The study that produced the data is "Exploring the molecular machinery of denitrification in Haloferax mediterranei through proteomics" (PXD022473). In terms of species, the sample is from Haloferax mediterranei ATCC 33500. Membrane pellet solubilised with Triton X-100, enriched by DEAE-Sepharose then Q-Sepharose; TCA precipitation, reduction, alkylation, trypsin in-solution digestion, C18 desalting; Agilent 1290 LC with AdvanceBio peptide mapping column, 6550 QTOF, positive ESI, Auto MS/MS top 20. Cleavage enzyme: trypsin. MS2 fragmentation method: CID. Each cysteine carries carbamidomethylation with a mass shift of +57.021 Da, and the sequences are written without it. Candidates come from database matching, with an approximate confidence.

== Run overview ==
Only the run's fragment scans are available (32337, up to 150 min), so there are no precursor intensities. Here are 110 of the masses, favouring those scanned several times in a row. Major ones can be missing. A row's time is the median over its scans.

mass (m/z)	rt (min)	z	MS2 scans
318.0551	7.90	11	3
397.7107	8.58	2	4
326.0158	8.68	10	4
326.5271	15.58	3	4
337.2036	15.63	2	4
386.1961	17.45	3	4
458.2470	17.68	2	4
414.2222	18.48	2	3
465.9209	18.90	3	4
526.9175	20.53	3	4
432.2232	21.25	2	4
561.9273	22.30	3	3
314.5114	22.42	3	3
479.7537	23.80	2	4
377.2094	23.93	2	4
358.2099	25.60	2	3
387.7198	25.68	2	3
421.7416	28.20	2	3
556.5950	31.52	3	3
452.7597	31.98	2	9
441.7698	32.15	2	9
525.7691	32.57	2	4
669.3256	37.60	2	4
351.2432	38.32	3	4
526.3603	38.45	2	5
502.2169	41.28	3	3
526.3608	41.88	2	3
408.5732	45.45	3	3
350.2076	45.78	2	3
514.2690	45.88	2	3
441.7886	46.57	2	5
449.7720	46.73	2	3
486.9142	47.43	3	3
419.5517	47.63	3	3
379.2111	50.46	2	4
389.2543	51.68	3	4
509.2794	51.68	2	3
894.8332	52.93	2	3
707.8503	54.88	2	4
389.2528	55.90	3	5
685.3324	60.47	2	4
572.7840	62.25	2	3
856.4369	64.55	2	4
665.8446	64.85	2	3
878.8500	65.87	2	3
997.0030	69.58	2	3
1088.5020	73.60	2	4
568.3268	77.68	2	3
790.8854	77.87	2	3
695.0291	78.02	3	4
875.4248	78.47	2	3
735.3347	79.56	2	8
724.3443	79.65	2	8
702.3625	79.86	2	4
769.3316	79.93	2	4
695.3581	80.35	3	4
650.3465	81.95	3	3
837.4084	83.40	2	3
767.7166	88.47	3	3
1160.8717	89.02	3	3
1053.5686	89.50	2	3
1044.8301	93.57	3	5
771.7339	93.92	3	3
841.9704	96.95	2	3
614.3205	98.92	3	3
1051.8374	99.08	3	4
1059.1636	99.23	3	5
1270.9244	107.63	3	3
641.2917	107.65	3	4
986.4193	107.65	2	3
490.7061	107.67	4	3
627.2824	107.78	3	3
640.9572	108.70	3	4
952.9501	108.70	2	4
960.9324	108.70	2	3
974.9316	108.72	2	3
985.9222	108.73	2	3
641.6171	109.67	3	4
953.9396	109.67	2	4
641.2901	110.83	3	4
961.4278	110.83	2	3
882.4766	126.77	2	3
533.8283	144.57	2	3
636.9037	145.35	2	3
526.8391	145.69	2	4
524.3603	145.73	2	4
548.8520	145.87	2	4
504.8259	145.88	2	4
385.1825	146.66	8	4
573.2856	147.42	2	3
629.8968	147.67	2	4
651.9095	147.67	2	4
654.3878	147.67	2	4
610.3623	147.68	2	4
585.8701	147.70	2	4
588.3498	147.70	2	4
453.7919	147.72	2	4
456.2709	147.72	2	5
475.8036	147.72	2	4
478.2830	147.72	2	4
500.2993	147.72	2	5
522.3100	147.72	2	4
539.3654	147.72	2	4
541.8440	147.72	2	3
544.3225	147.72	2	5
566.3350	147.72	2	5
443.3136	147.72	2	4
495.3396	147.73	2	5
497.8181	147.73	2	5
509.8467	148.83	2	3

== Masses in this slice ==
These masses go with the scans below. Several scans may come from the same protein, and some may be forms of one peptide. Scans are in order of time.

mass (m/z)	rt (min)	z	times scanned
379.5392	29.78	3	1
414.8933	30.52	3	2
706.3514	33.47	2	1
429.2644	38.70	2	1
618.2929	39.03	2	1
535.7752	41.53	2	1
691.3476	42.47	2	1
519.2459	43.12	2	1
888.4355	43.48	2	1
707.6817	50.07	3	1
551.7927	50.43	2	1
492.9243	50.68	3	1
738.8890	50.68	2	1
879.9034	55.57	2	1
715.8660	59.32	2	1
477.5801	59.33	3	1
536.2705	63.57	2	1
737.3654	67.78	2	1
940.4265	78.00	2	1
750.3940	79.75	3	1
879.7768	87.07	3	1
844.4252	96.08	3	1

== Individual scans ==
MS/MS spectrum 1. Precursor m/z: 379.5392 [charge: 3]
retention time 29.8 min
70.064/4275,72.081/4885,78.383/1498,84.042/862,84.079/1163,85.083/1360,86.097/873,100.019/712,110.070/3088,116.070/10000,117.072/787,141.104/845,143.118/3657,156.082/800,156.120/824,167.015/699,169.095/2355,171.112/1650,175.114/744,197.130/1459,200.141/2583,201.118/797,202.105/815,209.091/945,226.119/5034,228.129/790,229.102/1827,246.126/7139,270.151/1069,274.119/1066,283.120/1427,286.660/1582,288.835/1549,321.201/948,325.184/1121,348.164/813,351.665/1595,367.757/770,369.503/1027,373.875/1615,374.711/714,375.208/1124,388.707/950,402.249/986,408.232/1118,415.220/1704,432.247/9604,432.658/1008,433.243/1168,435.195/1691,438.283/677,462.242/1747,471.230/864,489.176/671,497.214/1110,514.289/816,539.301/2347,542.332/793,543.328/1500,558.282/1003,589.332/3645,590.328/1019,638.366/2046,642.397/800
Peptide candidates:
1) CLPQVHGAVR [90%]
From: Probable histidine ammonia-lyase (hutH, I3RB43)
Assignments:
70.064 → imm(P)
72.081 → imm(V)
86.097 → imm(L/I)
110.070 → imm(H)
175.114 → y_1
246.126 → a_2
270.151 → y_5^2
274.119 → b_2
325.184 → PQV internal
375.208 → y_7-NH3^2
402.249 → y_4
432.247 → y_8^2
462.242 → PQVH internal
539.301 → y_5
638.366 → y_6

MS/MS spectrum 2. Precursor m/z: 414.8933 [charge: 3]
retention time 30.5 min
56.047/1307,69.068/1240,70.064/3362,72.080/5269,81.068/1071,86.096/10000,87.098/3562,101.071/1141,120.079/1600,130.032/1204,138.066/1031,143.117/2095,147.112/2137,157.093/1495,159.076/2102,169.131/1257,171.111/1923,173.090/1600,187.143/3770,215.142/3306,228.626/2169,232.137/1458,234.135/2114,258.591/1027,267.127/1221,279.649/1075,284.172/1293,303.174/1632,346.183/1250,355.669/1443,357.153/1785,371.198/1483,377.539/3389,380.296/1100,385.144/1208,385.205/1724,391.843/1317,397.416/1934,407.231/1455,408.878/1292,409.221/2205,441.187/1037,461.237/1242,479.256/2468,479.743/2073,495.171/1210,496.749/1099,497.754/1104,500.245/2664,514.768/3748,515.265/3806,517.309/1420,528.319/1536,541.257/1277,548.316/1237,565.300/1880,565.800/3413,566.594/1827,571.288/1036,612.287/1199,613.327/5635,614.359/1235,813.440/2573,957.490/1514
Peptide candidates:
1) LTAGSTVLESHK [99%]
From: Probable histidine ammonia-lyase (hutH, I3RB43)
Assignments:
72.080 → imm(V)
86.096 → imm(L/I)
147.112 → y_1
187.143 → a_2
215.142 → b_2
284.172 → y_2
371.198 → y_3
407.231 → y_7^2
409.221 → prec-NH3^3
479.256 → y_9^2
500.245 → y_4
514.768 → y_10^2
515.265 → y_10^2 13C
565.300 → y_11^2
613.327 → y_5
813.440 → y_7
957.490 → y_9

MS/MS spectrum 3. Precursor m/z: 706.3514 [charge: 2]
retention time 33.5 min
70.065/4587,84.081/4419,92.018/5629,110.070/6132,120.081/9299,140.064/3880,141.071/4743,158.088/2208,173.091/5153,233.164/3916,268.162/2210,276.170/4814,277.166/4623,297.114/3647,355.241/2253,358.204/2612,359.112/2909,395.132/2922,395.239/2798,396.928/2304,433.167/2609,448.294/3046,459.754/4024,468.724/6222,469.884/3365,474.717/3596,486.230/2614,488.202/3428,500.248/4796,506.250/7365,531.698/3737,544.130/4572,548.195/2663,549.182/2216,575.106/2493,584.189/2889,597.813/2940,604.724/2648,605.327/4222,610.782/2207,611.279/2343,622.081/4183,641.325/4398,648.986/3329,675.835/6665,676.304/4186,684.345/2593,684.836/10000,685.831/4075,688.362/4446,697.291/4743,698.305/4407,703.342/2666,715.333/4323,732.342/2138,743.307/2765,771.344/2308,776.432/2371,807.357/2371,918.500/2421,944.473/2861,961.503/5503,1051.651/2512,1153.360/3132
Peptide candidates: not identified

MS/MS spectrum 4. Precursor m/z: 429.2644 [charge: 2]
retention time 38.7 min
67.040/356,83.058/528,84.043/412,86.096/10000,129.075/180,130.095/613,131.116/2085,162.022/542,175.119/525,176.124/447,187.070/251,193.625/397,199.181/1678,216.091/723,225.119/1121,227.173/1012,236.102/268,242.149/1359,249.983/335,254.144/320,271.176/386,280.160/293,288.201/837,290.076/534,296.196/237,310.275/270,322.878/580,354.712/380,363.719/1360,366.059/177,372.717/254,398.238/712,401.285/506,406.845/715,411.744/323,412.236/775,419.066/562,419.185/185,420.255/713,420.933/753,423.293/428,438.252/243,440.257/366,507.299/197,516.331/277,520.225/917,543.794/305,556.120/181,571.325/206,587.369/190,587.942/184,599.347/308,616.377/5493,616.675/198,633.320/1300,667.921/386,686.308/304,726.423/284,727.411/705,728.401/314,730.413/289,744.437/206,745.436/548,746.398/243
Peptide candidates:
1) LQTNLIR [99%]
From: Probable histidine ammonia-lyase (hutH, I3RB43)
Assignments:
86.096 → imm(L/I)
175.119 → y_1
199.181 → LI-CO internal
225.119 → b_2-NH3
227.173 → LI internal
242.149 → b_2
271.176 → y_2-NH3
288.201 → y_2
363.719 → y_6-H2O^2
372.717 → y_6^2
401.285 → y_3
420.255 → prec-H2O^2
599.347 → y_5-NH3
616.377 → y_5
726.423 → y_6-H2O
727.411 → y_6-NH3
744.437 → y_6

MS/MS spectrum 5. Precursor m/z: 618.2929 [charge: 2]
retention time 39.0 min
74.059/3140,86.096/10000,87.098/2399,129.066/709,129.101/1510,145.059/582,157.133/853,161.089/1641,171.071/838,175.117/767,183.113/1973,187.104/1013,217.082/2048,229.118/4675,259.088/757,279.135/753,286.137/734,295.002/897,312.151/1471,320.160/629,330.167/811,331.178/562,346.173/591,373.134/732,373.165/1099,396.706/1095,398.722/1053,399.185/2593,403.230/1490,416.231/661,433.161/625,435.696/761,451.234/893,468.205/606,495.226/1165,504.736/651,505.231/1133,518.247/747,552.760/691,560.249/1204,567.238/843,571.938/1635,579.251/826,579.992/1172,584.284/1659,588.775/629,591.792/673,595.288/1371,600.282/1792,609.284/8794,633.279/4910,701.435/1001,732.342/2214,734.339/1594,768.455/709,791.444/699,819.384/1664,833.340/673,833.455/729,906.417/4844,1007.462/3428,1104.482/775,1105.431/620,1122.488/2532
Peptide candidates:
1) LDTSSVDDIDR [99%]
From: Permease (HFX_2117, I3R6E8)
Assignments:
74.059 → imm(T)
86.096 → imm(L/I)
87.098 → imm(L/I) 13C
175.117 → y_1
217.082 → DT internal
229.118 → b_2
312.151 → b_3-H2O
330.167 → b_3
399.185 → b_4-H2O
403.230 → y_3
495.226 → y_9-H2O^2
518.247 → y_4
609.284 → prec-H2O^2
633.279 → y_5
732.342 → y_6
819.384 → y_7
833.340 → b_8
906.417 → y_8
1007.462 → y_9
1104.482 → y_10-H2O
1122.488 → y_10

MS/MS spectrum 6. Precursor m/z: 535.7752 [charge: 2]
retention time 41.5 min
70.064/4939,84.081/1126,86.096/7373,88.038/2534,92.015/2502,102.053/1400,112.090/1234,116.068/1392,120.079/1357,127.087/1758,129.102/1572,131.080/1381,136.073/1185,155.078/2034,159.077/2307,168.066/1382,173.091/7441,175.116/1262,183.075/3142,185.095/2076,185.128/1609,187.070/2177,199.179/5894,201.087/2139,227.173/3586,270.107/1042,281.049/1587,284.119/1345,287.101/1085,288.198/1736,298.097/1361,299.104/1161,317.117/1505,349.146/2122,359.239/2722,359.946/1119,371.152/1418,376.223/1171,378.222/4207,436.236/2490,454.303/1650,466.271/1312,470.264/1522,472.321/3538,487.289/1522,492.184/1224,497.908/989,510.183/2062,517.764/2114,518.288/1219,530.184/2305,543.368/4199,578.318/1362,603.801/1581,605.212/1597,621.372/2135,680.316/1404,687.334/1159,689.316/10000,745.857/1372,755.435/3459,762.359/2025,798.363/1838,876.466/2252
Peptide candidates:
1) EADPDAIALR [99%]
From: Acetyltransferase (argA, I3R538)
Assignments:
70.064 → imm(P)
86.096 → imm(L/I)
88.038 → imm(D)
102.053 → a_1
173.091 → a_2
175.116 → y_1
183.075 → b_2-H2O
201.087 → b_2
288.198 → y_2
298.097 → b_3-H2O
359.239 → y_3
378.222 → y_7^2
472.321 → y_4
510.183 → b_5-H2O
543.368 → y_5
755.435 → y_7

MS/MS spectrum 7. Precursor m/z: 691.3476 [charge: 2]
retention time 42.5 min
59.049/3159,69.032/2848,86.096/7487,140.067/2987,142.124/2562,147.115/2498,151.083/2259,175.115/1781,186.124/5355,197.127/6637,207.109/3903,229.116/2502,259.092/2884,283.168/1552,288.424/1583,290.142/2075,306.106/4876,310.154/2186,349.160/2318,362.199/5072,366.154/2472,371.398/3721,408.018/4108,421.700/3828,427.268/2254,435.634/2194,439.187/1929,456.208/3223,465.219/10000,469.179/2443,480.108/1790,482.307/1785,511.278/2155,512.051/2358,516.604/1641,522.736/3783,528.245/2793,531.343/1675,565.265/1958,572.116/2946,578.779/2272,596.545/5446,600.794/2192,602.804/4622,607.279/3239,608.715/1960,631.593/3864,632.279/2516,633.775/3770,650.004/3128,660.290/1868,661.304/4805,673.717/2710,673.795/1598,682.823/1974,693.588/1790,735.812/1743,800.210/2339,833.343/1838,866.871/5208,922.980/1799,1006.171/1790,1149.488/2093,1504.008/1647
Peptide candidates: no peptide assigned

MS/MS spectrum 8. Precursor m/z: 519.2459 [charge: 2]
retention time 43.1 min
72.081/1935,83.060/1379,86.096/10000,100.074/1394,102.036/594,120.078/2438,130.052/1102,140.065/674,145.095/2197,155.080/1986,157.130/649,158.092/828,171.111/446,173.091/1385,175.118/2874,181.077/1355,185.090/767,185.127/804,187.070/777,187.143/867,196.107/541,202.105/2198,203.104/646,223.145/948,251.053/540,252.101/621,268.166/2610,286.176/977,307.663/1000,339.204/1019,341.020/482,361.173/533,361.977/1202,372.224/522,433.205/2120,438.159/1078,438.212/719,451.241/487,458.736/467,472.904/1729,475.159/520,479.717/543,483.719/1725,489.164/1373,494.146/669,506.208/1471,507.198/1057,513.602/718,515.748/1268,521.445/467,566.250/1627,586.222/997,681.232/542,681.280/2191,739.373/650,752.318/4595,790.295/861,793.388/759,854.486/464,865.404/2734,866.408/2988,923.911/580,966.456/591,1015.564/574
Peptide candidates:
1) ATIADDFER [90%]
From: Magnesium transport protein CorA (corA, I3R5G2)
Assignments:
86.096 → imm(L/I)
120.078 → imm(F)
145.095 → a_2
155.080 → b_2-H2O
158.092 → y_1-NH3
173.091 → b_2
175.118 → y_1
185.127 → IA internal
187.070 → AD internal
268.166 → b_3-H2O
286.176 → b_3
339.204 → b_4-H2O
433.205 → y_7^2
566.250 → y_4
681.280 → y_5
752.318 → y_6
865.404 → y_7
866.408 → y_7 13C
966.456 → y_8

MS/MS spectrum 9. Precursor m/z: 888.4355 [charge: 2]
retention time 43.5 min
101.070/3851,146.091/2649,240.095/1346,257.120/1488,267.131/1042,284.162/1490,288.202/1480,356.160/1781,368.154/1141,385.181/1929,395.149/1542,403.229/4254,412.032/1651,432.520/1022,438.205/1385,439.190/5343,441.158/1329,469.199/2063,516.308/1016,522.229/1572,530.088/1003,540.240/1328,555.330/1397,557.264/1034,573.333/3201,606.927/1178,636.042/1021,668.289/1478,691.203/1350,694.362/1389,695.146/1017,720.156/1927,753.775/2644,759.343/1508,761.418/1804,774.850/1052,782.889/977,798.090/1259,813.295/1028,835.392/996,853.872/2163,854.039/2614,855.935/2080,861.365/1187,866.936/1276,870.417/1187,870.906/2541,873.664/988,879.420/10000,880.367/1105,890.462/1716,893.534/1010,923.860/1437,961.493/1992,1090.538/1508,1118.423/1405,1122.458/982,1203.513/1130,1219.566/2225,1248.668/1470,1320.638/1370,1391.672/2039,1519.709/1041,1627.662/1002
Peptide candidates:
1) QQQATEEAESTGLLDR [90%]
From: Permease (HFX_2117, I3R6E8)
Assignments:
101.070 → a_1
240.095 → b_2-NH3
257.120 → b_2
368.154 → b_3-NH3
385.181 → b_3
403.229 → y_3
438.205 → b_4-H2O
439.190 → b_4-NH3
516.308 → y_4
540.240 → b_5-NH3
555.330 → y_5-H2O
557.264 → b_5
573.333 → y_5
668.289 → b_6-H2O
761.418 → y_7
879.420 → prec-H2O^2
890.462 → y_8
961.493 → y_9
1090.538 → y_10
1203.513 → b_11
1219.566 → y_11
1320.638 → y_12
1391.672 → y_13
1519.709 → y_14

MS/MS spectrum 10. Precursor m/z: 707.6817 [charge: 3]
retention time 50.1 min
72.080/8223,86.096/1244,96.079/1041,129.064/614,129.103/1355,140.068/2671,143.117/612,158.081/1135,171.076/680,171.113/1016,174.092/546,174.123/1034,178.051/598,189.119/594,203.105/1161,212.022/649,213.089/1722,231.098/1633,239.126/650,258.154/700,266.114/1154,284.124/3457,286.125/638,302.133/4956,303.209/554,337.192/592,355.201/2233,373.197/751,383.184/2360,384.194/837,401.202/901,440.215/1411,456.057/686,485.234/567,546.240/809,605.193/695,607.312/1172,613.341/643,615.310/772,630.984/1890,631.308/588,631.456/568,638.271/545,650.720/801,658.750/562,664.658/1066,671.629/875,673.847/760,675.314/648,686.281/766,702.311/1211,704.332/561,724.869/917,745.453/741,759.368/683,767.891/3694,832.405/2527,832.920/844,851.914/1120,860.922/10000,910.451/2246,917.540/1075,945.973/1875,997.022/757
Peptide candidates:
1) ETAVGESTDDQATALSELRK [90%]
From: Permease (HFX_2117, I3R6E8)
Assignments:
72.080 → imm(V)
86.096 → imm(L/I)
129.103 → y_1-H2O
143.117 → AV-CO internal
171.113 → AV internal
203.105 → a_2
213.089 → b_2-H2O
231.098 → b_2
284.124 → b_3-H2O
302.133 → b_3
303.209 → y_2
401.202 → b_4
440.215 → b_5-H2O
630.984 → y_18^3
673.847 → y_12^2
745.453 → y_6
759.368 → y_14-NH3^2
767.891 → y_14^2
832.405 → y_15^2
851.914 → y_16-H2O^2
860.922 → y_16^2
910.451 → y_17^2
917.540 → y_8
945.973 → y_18^2

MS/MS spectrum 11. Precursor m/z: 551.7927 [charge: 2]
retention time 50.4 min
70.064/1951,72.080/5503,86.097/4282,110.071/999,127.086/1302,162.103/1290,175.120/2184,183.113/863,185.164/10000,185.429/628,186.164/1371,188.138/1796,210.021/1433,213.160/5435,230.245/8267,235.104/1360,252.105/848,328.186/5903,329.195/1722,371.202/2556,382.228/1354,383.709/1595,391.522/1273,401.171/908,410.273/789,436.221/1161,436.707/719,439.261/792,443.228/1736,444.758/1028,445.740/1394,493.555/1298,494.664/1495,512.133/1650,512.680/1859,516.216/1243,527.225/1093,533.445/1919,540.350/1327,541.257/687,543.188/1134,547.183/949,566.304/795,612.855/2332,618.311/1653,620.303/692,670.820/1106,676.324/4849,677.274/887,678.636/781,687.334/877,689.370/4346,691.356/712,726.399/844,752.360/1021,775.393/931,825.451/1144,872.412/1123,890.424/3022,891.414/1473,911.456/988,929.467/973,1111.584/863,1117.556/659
Peptide candidates:
1) VLDVGELSDR [99%]
From: phosphoribosylglycinamide formyltransferase 1 (BM92_03750, A0A059TQH8)
Assignments:
72.080 → imm(V)
86.097 → imm(L/I)
175.120 → y_1
185.164 → a_2
213.160 → b_2
328.186 → b_3
436.707 → y_8-H2O^2
676.324 → y_6
726.399 → b_7
775.393 → y_7
872.412 → y_8-H2O
890.424 → y_8

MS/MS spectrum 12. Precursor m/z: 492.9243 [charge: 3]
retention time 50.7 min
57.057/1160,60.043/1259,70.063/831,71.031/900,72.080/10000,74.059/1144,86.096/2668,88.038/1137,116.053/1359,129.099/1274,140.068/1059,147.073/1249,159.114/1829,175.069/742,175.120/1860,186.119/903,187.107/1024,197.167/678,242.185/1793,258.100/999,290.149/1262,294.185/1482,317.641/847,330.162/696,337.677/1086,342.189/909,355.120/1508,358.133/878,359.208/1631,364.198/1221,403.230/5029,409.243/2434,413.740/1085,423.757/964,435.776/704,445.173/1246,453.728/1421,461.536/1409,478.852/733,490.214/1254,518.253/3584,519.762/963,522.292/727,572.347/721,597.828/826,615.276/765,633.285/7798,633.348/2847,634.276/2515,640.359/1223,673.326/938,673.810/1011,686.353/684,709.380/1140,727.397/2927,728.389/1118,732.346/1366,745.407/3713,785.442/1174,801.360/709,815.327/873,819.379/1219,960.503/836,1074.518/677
Relative to scan 5, the neutral mass is about 241.18 Da heavier. Shared peaks include scan 5's y_1, y_3, y_4, y_5, y_6 and y_7. Shifted by that mass: scan 5's b_8 to 1074.518 (b_10 here).
Peptide candidates:
1) LKLDTSSVDDIDR [99%]
From: Permease (HFX_2117, I3R6E8)
Assignments:
72.080 → imm(V)
74.059 → imm(T)
86.096 → imm(L/I)
88.038 → imm(D)
159.114 → SV-CO internal
175.120 → y_1
187.107 → SV internal
242.185 → b_2
290.149 → y_2
364.198 → b_7-H2O^2
403.230 → y_3
413.740 → b_8-H2O^2
518.253 → y_4
615.276 → y_5-H2O
633.285 → y_5
640.359 → b_6-H2O
673.326 → y_12-H2O^2
727.397 → b_7-H2O
728.389 → b_7-NH3
732.346 → y_6
745.407 → b_7
801.360 → y_7-H2O
819.379 → y_7
1074.518 → b_10

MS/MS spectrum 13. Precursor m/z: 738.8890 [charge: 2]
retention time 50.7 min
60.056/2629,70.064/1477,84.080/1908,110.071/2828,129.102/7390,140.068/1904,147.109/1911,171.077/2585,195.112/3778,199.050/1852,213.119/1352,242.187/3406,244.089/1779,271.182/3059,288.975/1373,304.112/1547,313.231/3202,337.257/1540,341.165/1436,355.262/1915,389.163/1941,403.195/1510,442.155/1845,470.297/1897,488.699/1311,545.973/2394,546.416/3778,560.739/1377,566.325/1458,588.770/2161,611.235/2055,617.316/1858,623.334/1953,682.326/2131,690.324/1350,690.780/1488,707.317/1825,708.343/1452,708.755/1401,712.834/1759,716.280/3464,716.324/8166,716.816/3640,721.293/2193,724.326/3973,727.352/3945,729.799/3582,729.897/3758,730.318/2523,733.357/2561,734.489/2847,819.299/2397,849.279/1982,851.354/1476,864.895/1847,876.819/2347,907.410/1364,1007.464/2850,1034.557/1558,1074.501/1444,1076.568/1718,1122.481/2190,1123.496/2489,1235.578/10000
Peptide candidates:
1) LKLDTSSVDDIDR [90%]
From: Permease (HFX_2117, I3R6E8)
Assignments:
84.080 → imm(K-NH3)
242.187 → b_2
337.257 → b_3-H2O
470.297 → b_4
682.326 → y_12^2
1007.464 → y_9
1122.481 → y_10
1235.578 → y_11

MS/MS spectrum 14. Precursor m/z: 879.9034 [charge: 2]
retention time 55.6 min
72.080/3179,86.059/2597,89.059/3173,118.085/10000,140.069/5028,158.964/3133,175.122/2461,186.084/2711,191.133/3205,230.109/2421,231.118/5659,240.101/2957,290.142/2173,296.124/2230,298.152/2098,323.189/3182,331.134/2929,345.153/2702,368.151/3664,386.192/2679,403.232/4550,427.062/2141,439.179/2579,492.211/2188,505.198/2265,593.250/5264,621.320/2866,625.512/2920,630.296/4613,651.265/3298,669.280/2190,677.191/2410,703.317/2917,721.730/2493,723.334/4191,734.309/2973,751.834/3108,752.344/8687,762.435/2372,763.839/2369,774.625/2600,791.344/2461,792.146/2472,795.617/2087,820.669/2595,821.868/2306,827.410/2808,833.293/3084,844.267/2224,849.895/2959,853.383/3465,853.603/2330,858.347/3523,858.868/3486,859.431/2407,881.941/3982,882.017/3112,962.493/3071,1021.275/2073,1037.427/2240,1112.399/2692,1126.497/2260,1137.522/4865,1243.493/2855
Peptide candidates:
1) [Gln->pyro-Glu]-QQQATEEAESTGLLDR [90%]
From: Permease (HFX_2117, I3R6E8)
Assignments:
175.122 → y_1
240.101 → b_2
290.142 → y_2
368.151 → b_3
403.232 → y_3
651.265 → b_6-H2O
669.280 → b_6
751.834 → y_14-NH3^2
1243.493 → b_12

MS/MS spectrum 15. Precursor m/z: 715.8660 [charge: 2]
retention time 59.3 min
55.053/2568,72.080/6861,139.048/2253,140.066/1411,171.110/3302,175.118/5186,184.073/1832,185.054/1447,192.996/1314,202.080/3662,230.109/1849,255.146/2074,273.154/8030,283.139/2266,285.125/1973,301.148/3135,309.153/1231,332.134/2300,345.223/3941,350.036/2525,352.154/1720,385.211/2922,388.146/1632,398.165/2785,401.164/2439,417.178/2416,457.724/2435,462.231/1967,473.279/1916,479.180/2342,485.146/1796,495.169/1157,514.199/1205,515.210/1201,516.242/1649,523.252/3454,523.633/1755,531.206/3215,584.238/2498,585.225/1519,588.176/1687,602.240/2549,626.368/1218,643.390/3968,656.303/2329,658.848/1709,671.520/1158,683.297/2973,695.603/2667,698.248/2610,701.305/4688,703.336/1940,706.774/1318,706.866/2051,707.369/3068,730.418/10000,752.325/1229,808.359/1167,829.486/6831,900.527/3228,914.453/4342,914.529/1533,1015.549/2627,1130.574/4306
Peptide candidates:
1) GGSVDDAVSGLQGLR [99%]
From: Permease (HFX_2117, I3R6E8)
Assignments:
72.080 → imm(V)
171.110 → AV internal
175.118 → y_1
184.073 → b_3-H2O
202.080 → b_3
273.154 → a_4
283.139 → b_4-H2O
301.148 → b_4
345.223 → y_3
398.165 → b_5-H2O
401.164 → VDDA internal
473.279 → y_4
531.206 → b_6
584.238 → b_7-H2O
602.240 → b_7
626.368 → y_6-NH3
643.390 → y_6
658.848 → y_13^2
683.297 → b_8-H2O
701.305 → b_8
706.866 → prec-H2O^2
707.369 → prec-H2O^2 13C
730.418 → y_7
829.486 → y_8
900.527 → y_9
1015.549 → y_10
1130.574 → y_11

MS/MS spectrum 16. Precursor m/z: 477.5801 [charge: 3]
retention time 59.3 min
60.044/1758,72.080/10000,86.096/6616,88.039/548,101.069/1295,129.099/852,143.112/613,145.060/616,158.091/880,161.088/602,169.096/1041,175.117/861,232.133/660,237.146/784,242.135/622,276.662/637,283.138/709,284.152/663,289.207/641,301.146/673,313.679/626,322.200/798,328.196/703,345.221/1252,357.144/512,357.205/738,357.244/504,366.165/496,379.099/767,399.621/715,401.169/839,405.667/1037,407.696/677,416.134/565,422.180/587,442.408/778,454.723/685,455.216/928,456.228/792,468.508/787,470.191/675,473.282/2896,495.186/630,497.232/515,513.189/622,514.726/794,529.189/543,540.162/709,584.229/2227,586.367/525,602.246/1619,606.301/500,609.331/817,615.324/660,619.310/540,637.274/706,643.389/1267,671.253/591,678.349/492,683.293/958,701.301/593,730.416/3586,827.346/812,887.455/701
The same neutral mass as scan 15, in a different charge state and at about the same time. Shared peaks include scan 15's b_4, b_7, b_8, y_1, y_3, y_4, y_6 and y_7.
Peptide candidates:
1) GGSVDDAVSGLQGLR [99%]
From: Permease (HFX_2117, I3R6E8)
Assignments:
60.044 → imm(S)
72.080 → imm(V)
86.096 → imm(L/I)
88.039 → imm(D)
101.069 → imm(Q)
145.060 → GS internal
158.091 → y_1-NH3
175.117 → y_1
237.146 → y_4^2
283.138 → b_4-H2O
301.146 → b_4
313.679 → y_6-NH3^2
322.200 → y_6^2
328.196 → y_3-NH3
345.221 → y_3
357.205 → y_7-NH3^2
473.282 → y_4
513.189 → b_6-H2O
584.229 → b_7-H2O
586.367 → y_5
602.246 → b_7
615.324 → y_12^2
643.389 → y_6
678.349 → y_14-H2O^2
683.293 → b_8-H2O
701.301 → b_8
730.416 → y_7
827.346 → b_10-H2O

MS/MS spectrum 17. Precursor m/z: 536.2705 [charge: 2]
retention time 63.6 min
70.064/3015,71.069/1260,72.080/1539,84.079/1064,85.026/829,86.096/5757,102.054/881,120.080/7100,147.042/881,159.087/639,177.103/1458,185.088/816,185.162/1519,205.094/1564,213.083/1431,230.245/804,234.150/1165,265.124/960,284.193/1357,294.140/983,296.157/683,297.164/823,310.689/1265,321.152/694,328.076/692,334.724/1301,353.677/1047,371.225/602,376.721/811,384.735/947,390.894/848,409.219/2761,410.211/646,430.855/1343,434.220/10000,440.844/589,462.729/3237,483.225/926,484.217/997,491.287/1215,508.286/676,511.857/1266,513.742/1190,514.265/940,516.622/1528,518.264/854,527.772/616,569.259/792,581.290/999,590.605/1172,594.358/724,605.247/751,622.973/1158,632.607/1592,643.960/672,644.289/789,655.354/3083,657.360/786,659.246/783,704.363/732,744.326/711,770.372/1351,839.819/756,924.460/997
Peptide candidates:
1) FGPDFVAYR [90%]
From: Magnesium transport protein CorA (corA, I3R5G2)
Assignments:
70.064 → imm(P)
72.080 → imm(V)
120.080 → imm(F)
177.103 → a_2
205.094 → b_2
321.152 → y_2-NH3
409.219 → y_3
434.220 → y_7^2
462.729 → y_8^2
508.286 → y_4
655.354 → y_5
770.372 → y_6
924.460 → y_8

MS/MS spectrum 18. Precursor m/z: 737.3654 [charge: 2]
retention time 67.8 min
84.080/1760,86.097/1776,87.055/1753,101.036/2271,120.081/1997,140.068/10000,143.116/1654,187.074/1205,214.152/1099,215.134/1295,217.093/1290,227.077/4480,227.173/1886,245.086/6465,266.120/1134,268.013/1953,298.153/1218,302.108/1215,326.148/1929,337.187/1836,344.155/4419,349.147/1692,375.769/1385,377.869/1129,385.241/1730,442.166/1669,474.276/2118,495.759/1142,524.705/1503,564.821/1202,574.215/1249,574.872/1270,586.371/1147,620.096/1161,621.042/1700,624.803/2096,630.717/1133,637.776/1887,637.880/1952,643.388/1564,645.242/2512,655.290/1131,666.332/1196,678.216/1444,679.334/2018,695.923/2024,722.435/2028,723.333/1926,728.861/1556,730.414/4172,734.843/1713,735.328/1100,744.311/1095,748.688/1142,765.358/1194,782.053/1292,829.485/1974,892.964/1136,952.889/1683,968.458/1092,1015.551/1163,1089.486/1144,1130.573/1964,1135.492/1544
Compared with scan 16, this peptide measures about 43.00 Da heavier. Shared peaks include scan 16's y_5, y_6 and y_7. Shifted by that mass: scan 16's b_7 to 645.242, b_8 to 744.311.
Peptide candidates:
1) [Carbamyl]-GGSVDDAVSGLQGLR [90%]
From: Permease (HFX_2117, I3R6E8)
Assignments:
86.097 → imm(L/I)
101.036 → b_1
217.093 → a_3
227.077 → b_3-H2O
245.086 → b_3
326.148 → b_4-H2O
344.155 → b_4
574.215 → b_6
586.371 → y_5
643.388 → y_6
645.242 → b_7
728.861 → prec-NH3^2
730.414 → y_7
744.311 → b_8
829.485 → y_8
1015.551 → y_10
1130.573 → y_11

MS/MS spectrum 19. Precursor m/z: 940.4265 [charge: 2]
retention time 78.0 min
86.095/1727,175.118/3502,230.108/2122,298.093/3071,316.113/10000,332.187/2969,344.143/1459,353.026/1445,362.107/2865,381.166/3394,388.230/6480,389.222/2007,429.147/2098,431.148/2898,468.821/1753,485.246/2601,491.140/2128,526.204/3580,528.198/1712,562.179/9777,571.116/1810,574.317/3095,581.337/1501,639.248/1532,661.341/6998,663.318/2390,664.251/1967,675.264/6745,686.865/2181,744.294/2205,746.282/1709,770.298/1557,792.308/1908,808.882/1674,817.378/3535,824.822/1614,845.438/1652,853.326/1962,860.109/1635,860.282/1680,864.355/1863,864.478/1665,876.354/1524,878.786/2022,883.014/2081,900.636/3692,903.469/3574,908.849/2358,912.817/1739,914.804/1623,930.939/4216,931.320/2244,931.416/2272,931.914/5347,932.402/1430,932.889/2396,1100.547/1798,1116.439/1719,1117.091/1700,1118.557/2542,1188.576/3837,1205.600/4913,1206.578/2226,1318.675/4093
Peptide candidates:
1) DMDEALSNTELSWGGVR [99%]
From: Permease (HFX_2117, I3R6E8)
Assignments:
86.095 → imm(L/I)
175.118 → y_1
316.113 → DEA internal
362.107 → b_3
388.230 → y_4
491.140 → b_4
562.179 → b_5
574.317 → y_5
661.341 → y_6
675.264 → b_6
744.294 → b_7-H2O
808.882 → y_15-NH3^2
876.354 → b_8
903.469 → y_8
931.416 → prec-H2O^2
931.914 → prec-NH3^2
1100.547 → y_10-H2O
1118.557 → y_10
1188.576 → y_11-NH3
1205.600 → y_11
1318.675 → y_12

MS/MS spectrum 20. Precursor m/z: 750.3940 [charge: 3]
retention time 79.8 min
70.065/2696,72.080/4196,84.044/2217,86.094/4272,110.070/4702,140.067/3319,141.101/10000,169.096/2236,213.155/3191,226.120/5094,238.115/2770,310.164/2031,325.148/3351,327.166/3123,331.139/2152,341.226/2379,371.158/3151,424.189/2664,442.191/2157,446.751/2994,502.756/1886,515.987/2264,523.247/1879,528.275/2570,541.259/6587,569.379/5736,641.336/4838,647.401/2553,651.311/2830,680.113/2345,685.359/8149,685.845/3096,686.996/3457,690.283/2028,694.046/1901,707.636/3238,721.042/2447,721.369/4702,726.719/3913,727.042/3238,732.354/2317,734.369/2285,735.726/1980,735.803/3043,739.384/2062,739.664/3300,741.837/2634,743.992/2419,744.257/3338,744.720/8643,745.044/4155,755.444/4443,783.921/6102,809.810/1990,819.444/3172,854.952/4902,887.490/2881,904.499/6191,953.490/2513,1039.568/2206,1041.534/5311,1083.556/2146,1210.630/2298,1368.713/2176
Peptide candidates:
1) APGTDVAAVVSAGNFHGEPLALR [99%]
From: Probable histidine ammonia-lyase (hutH, I3RB43)
Assignments:
70.065 → imm(P)
72.080 → imm(V)
84.044 → imm(E-H2O)
86.094 → imm(L/I)
110.070 → imm(H)
141.101 → a_2
169.096 → b_2
226.120 → b_3
327.166 → b_4
341.226 → y_3-H2O
371.158 → PGTD internal
424.189 → b_5-H2O
442.191 → b_5
446.751 → y_8^2
523.247 → b_6-H2O
541.259 → b_6
569.379 → y_5
641.336 → y_12^2
726.719 → y_22^3
744.720 → prec-NH3^3
755.444 → y_7
783.921 → y_15^2
819.444 → y_16^2
854.952 → y_17^2
904.499 → y_18^2
953.490 → y_19-NH3^2
1039.568 → y_9
1210.630 → b_14
1368.713 → y_13

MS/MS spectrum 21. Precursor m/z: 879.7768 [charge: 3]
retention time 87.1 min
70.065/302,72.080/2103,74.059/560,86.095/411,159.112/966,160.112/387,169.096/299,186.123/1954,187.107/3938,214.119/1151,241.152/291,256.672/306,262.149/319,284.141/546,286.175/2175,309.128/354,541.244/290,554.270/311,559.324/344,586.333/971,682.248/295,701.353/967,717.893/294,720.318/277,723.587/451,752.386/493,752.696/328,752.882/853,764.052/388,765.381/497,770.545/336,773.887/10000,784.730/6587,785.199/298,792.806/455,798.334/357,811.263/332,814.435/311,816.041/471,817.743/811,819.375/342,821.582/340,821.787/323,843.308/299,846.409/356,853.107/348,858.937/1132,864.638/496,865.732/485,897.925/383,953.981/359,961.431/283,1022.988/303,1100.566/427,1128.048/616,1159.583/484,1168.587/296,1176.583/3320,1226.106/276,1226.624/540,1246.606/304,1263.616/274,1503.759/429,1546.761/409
Peptide candidates:
1) SVVPPLEEDRQLDGELETAGDLVR [75%]
From: Probable histidine ammonia-lyase (hutH, I3RB43), if the peptide is right
Assignments:
70.065 → imm(P)
72.080 → imm(V)
74.059 → imm(T)
86.095 → imm(L/I)
159.112 → a_2
169.096 → b_2-H2O
187.107 → b_2
286.175 → b_3
559.324 → y_5
817.743 → y_22^3
953.981 → b_17^2
1022.988 → y_18^2
1128.048 → y_20^2
1159.583 → y_11
1176.583 → y_21^2
1226.106 → y_22^2

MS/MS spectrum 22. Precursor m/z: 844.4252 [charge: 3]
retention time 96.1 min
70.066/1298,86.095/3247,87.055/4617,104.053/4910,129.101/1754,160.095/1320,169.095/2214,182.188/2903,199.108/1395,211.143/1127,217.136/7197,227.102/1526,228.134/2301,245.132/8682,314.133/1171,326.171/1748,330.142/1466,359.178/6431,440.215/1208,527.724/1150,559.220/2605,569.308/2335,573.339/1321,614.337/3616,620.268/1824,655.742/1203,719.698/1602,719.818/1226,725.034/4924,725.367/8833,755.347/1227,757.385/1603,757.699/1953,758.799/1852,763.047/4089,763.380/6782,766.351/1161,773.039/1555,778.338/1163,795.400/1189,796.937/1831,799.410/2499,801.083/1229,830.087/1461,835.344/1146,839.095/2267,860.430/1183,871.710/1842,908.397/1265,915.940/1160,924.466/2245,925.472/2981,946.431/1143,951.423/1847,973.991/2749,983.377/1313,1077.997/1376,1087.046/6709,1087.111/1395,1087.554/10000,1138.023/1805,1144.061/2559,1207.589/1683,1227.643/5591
Peptide candidates:
1) MLNPEVQESYLPAFLTEHSGLR [90%]
From: Probable histidine ammonia-lyase (hutH, I3RB43)
Assignments:
70.066 → imm(P)
86.095 → imm(L/I)
87.055 → imm(N)
104.053 → imm(M)
217.136 → a_2
245.132 → b_2
326.171 → PEV internal
359.178 → b_3
440.215 → NPEV internal
569.308 → y_5
614.337 → y_11^2
725.034 → y_19^3
725.367 → y_19^3 13C
763.047 → y_20^3
763.380 → y_20^3 13C
799.410 → y_7
860.430 → y_15^2
915.940 → y_16-NH3^2
924.466 → y_16^2
973.991 → y_17^2
1087.046 → y_19^2
1087.554 → y_19^2 13C
1144.061 → y_20^2
1227.643 → y_11

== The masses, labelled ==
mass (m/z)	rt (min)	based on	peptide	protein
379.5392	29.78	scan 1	CLPQVHGAVR	hutH
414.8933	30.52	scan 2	LTAGSTVLESHK	hutH
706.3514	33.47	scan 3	not assigned	-
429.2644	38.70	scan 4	LQTNLIR	hutH
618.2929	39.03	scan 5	LDTSSVDDIDR	Permease (I3R6E8)
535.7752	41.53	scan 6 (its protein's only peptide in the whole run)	EADPDAIALR	argA (rests on one peptide)
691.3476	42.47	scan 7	not assigned	-
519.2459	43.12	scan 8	ATIADDFER	corA
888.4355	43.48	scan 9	QQQATEEAESTGLLDR	Permease (I3R6E8)
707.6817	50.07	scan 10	ETAVGESTDDQATALSELRK	Permease (I3R6E8)
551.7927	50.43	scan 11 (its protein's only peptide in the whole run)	VLDVGELSDR	phosphoribosylglycinamide formyltransferase 1 (A0A059TQH8) (rests on one peptide)
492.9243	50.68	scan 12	LKLDTSSVDDIDR	Permease (I3R6E8)
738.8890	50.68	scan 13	LKLDTSSVDDIDR	Permease (I3R6E8)
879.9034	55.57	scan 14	[Gln->pyro-Glu]-QQQATEEAESTGLLDR	Permease (I3R6E8)
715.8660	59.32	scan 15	GGSVDDAVSGLQGLR	Permease (I3R6E8)
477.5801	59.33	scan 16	GGSVDDAVSGLQGLR	Permease (I3R6E8)
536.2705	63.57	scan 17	FGPDFVAYR	corA
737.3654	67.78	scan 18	[Carbamyl]-GGSVDDAVSGLQGLR	Permease (I3R6E8)
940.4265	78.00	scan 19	DMDEALSNTELSWGGVR	Permease (I3R6E8)
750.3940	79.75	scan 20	APGTDVAAVVSAGNFHGEPLALR	hutH
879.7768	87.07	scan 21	SVVPPLEEDRQLDGELETAGDLVR (uncertain)	hutH, if the peptide is right
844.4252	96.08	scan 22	MLNPEVQESYLPAFLTEHSGLR	hutH

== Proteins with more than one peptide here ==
- Scans 1, 2, 4, 20 and 22: 5 peptides of Probable histidine ammonia-lyase (hutH, I3RB43). These scans cover residues 82-88, 266-277, 290-299, 332-354 and 376-397 of its 525 residues. Scan 21 may belong here too.
- Scans 5, 9, 10, 12, 13, 14, 15, 16, 18 and 19: 6 peptides of Permease (HFX_2117, I3R6E8). These scans cover residues 189-205, 212-224, 237-251 and 256-291 of its 297 residues.
- Scans 8 and 17: 2 peptides of Magnesium transport protein CorA (corA, I3R5G2). These scans cover residues 34-42 and 134-142 of its 327 residues.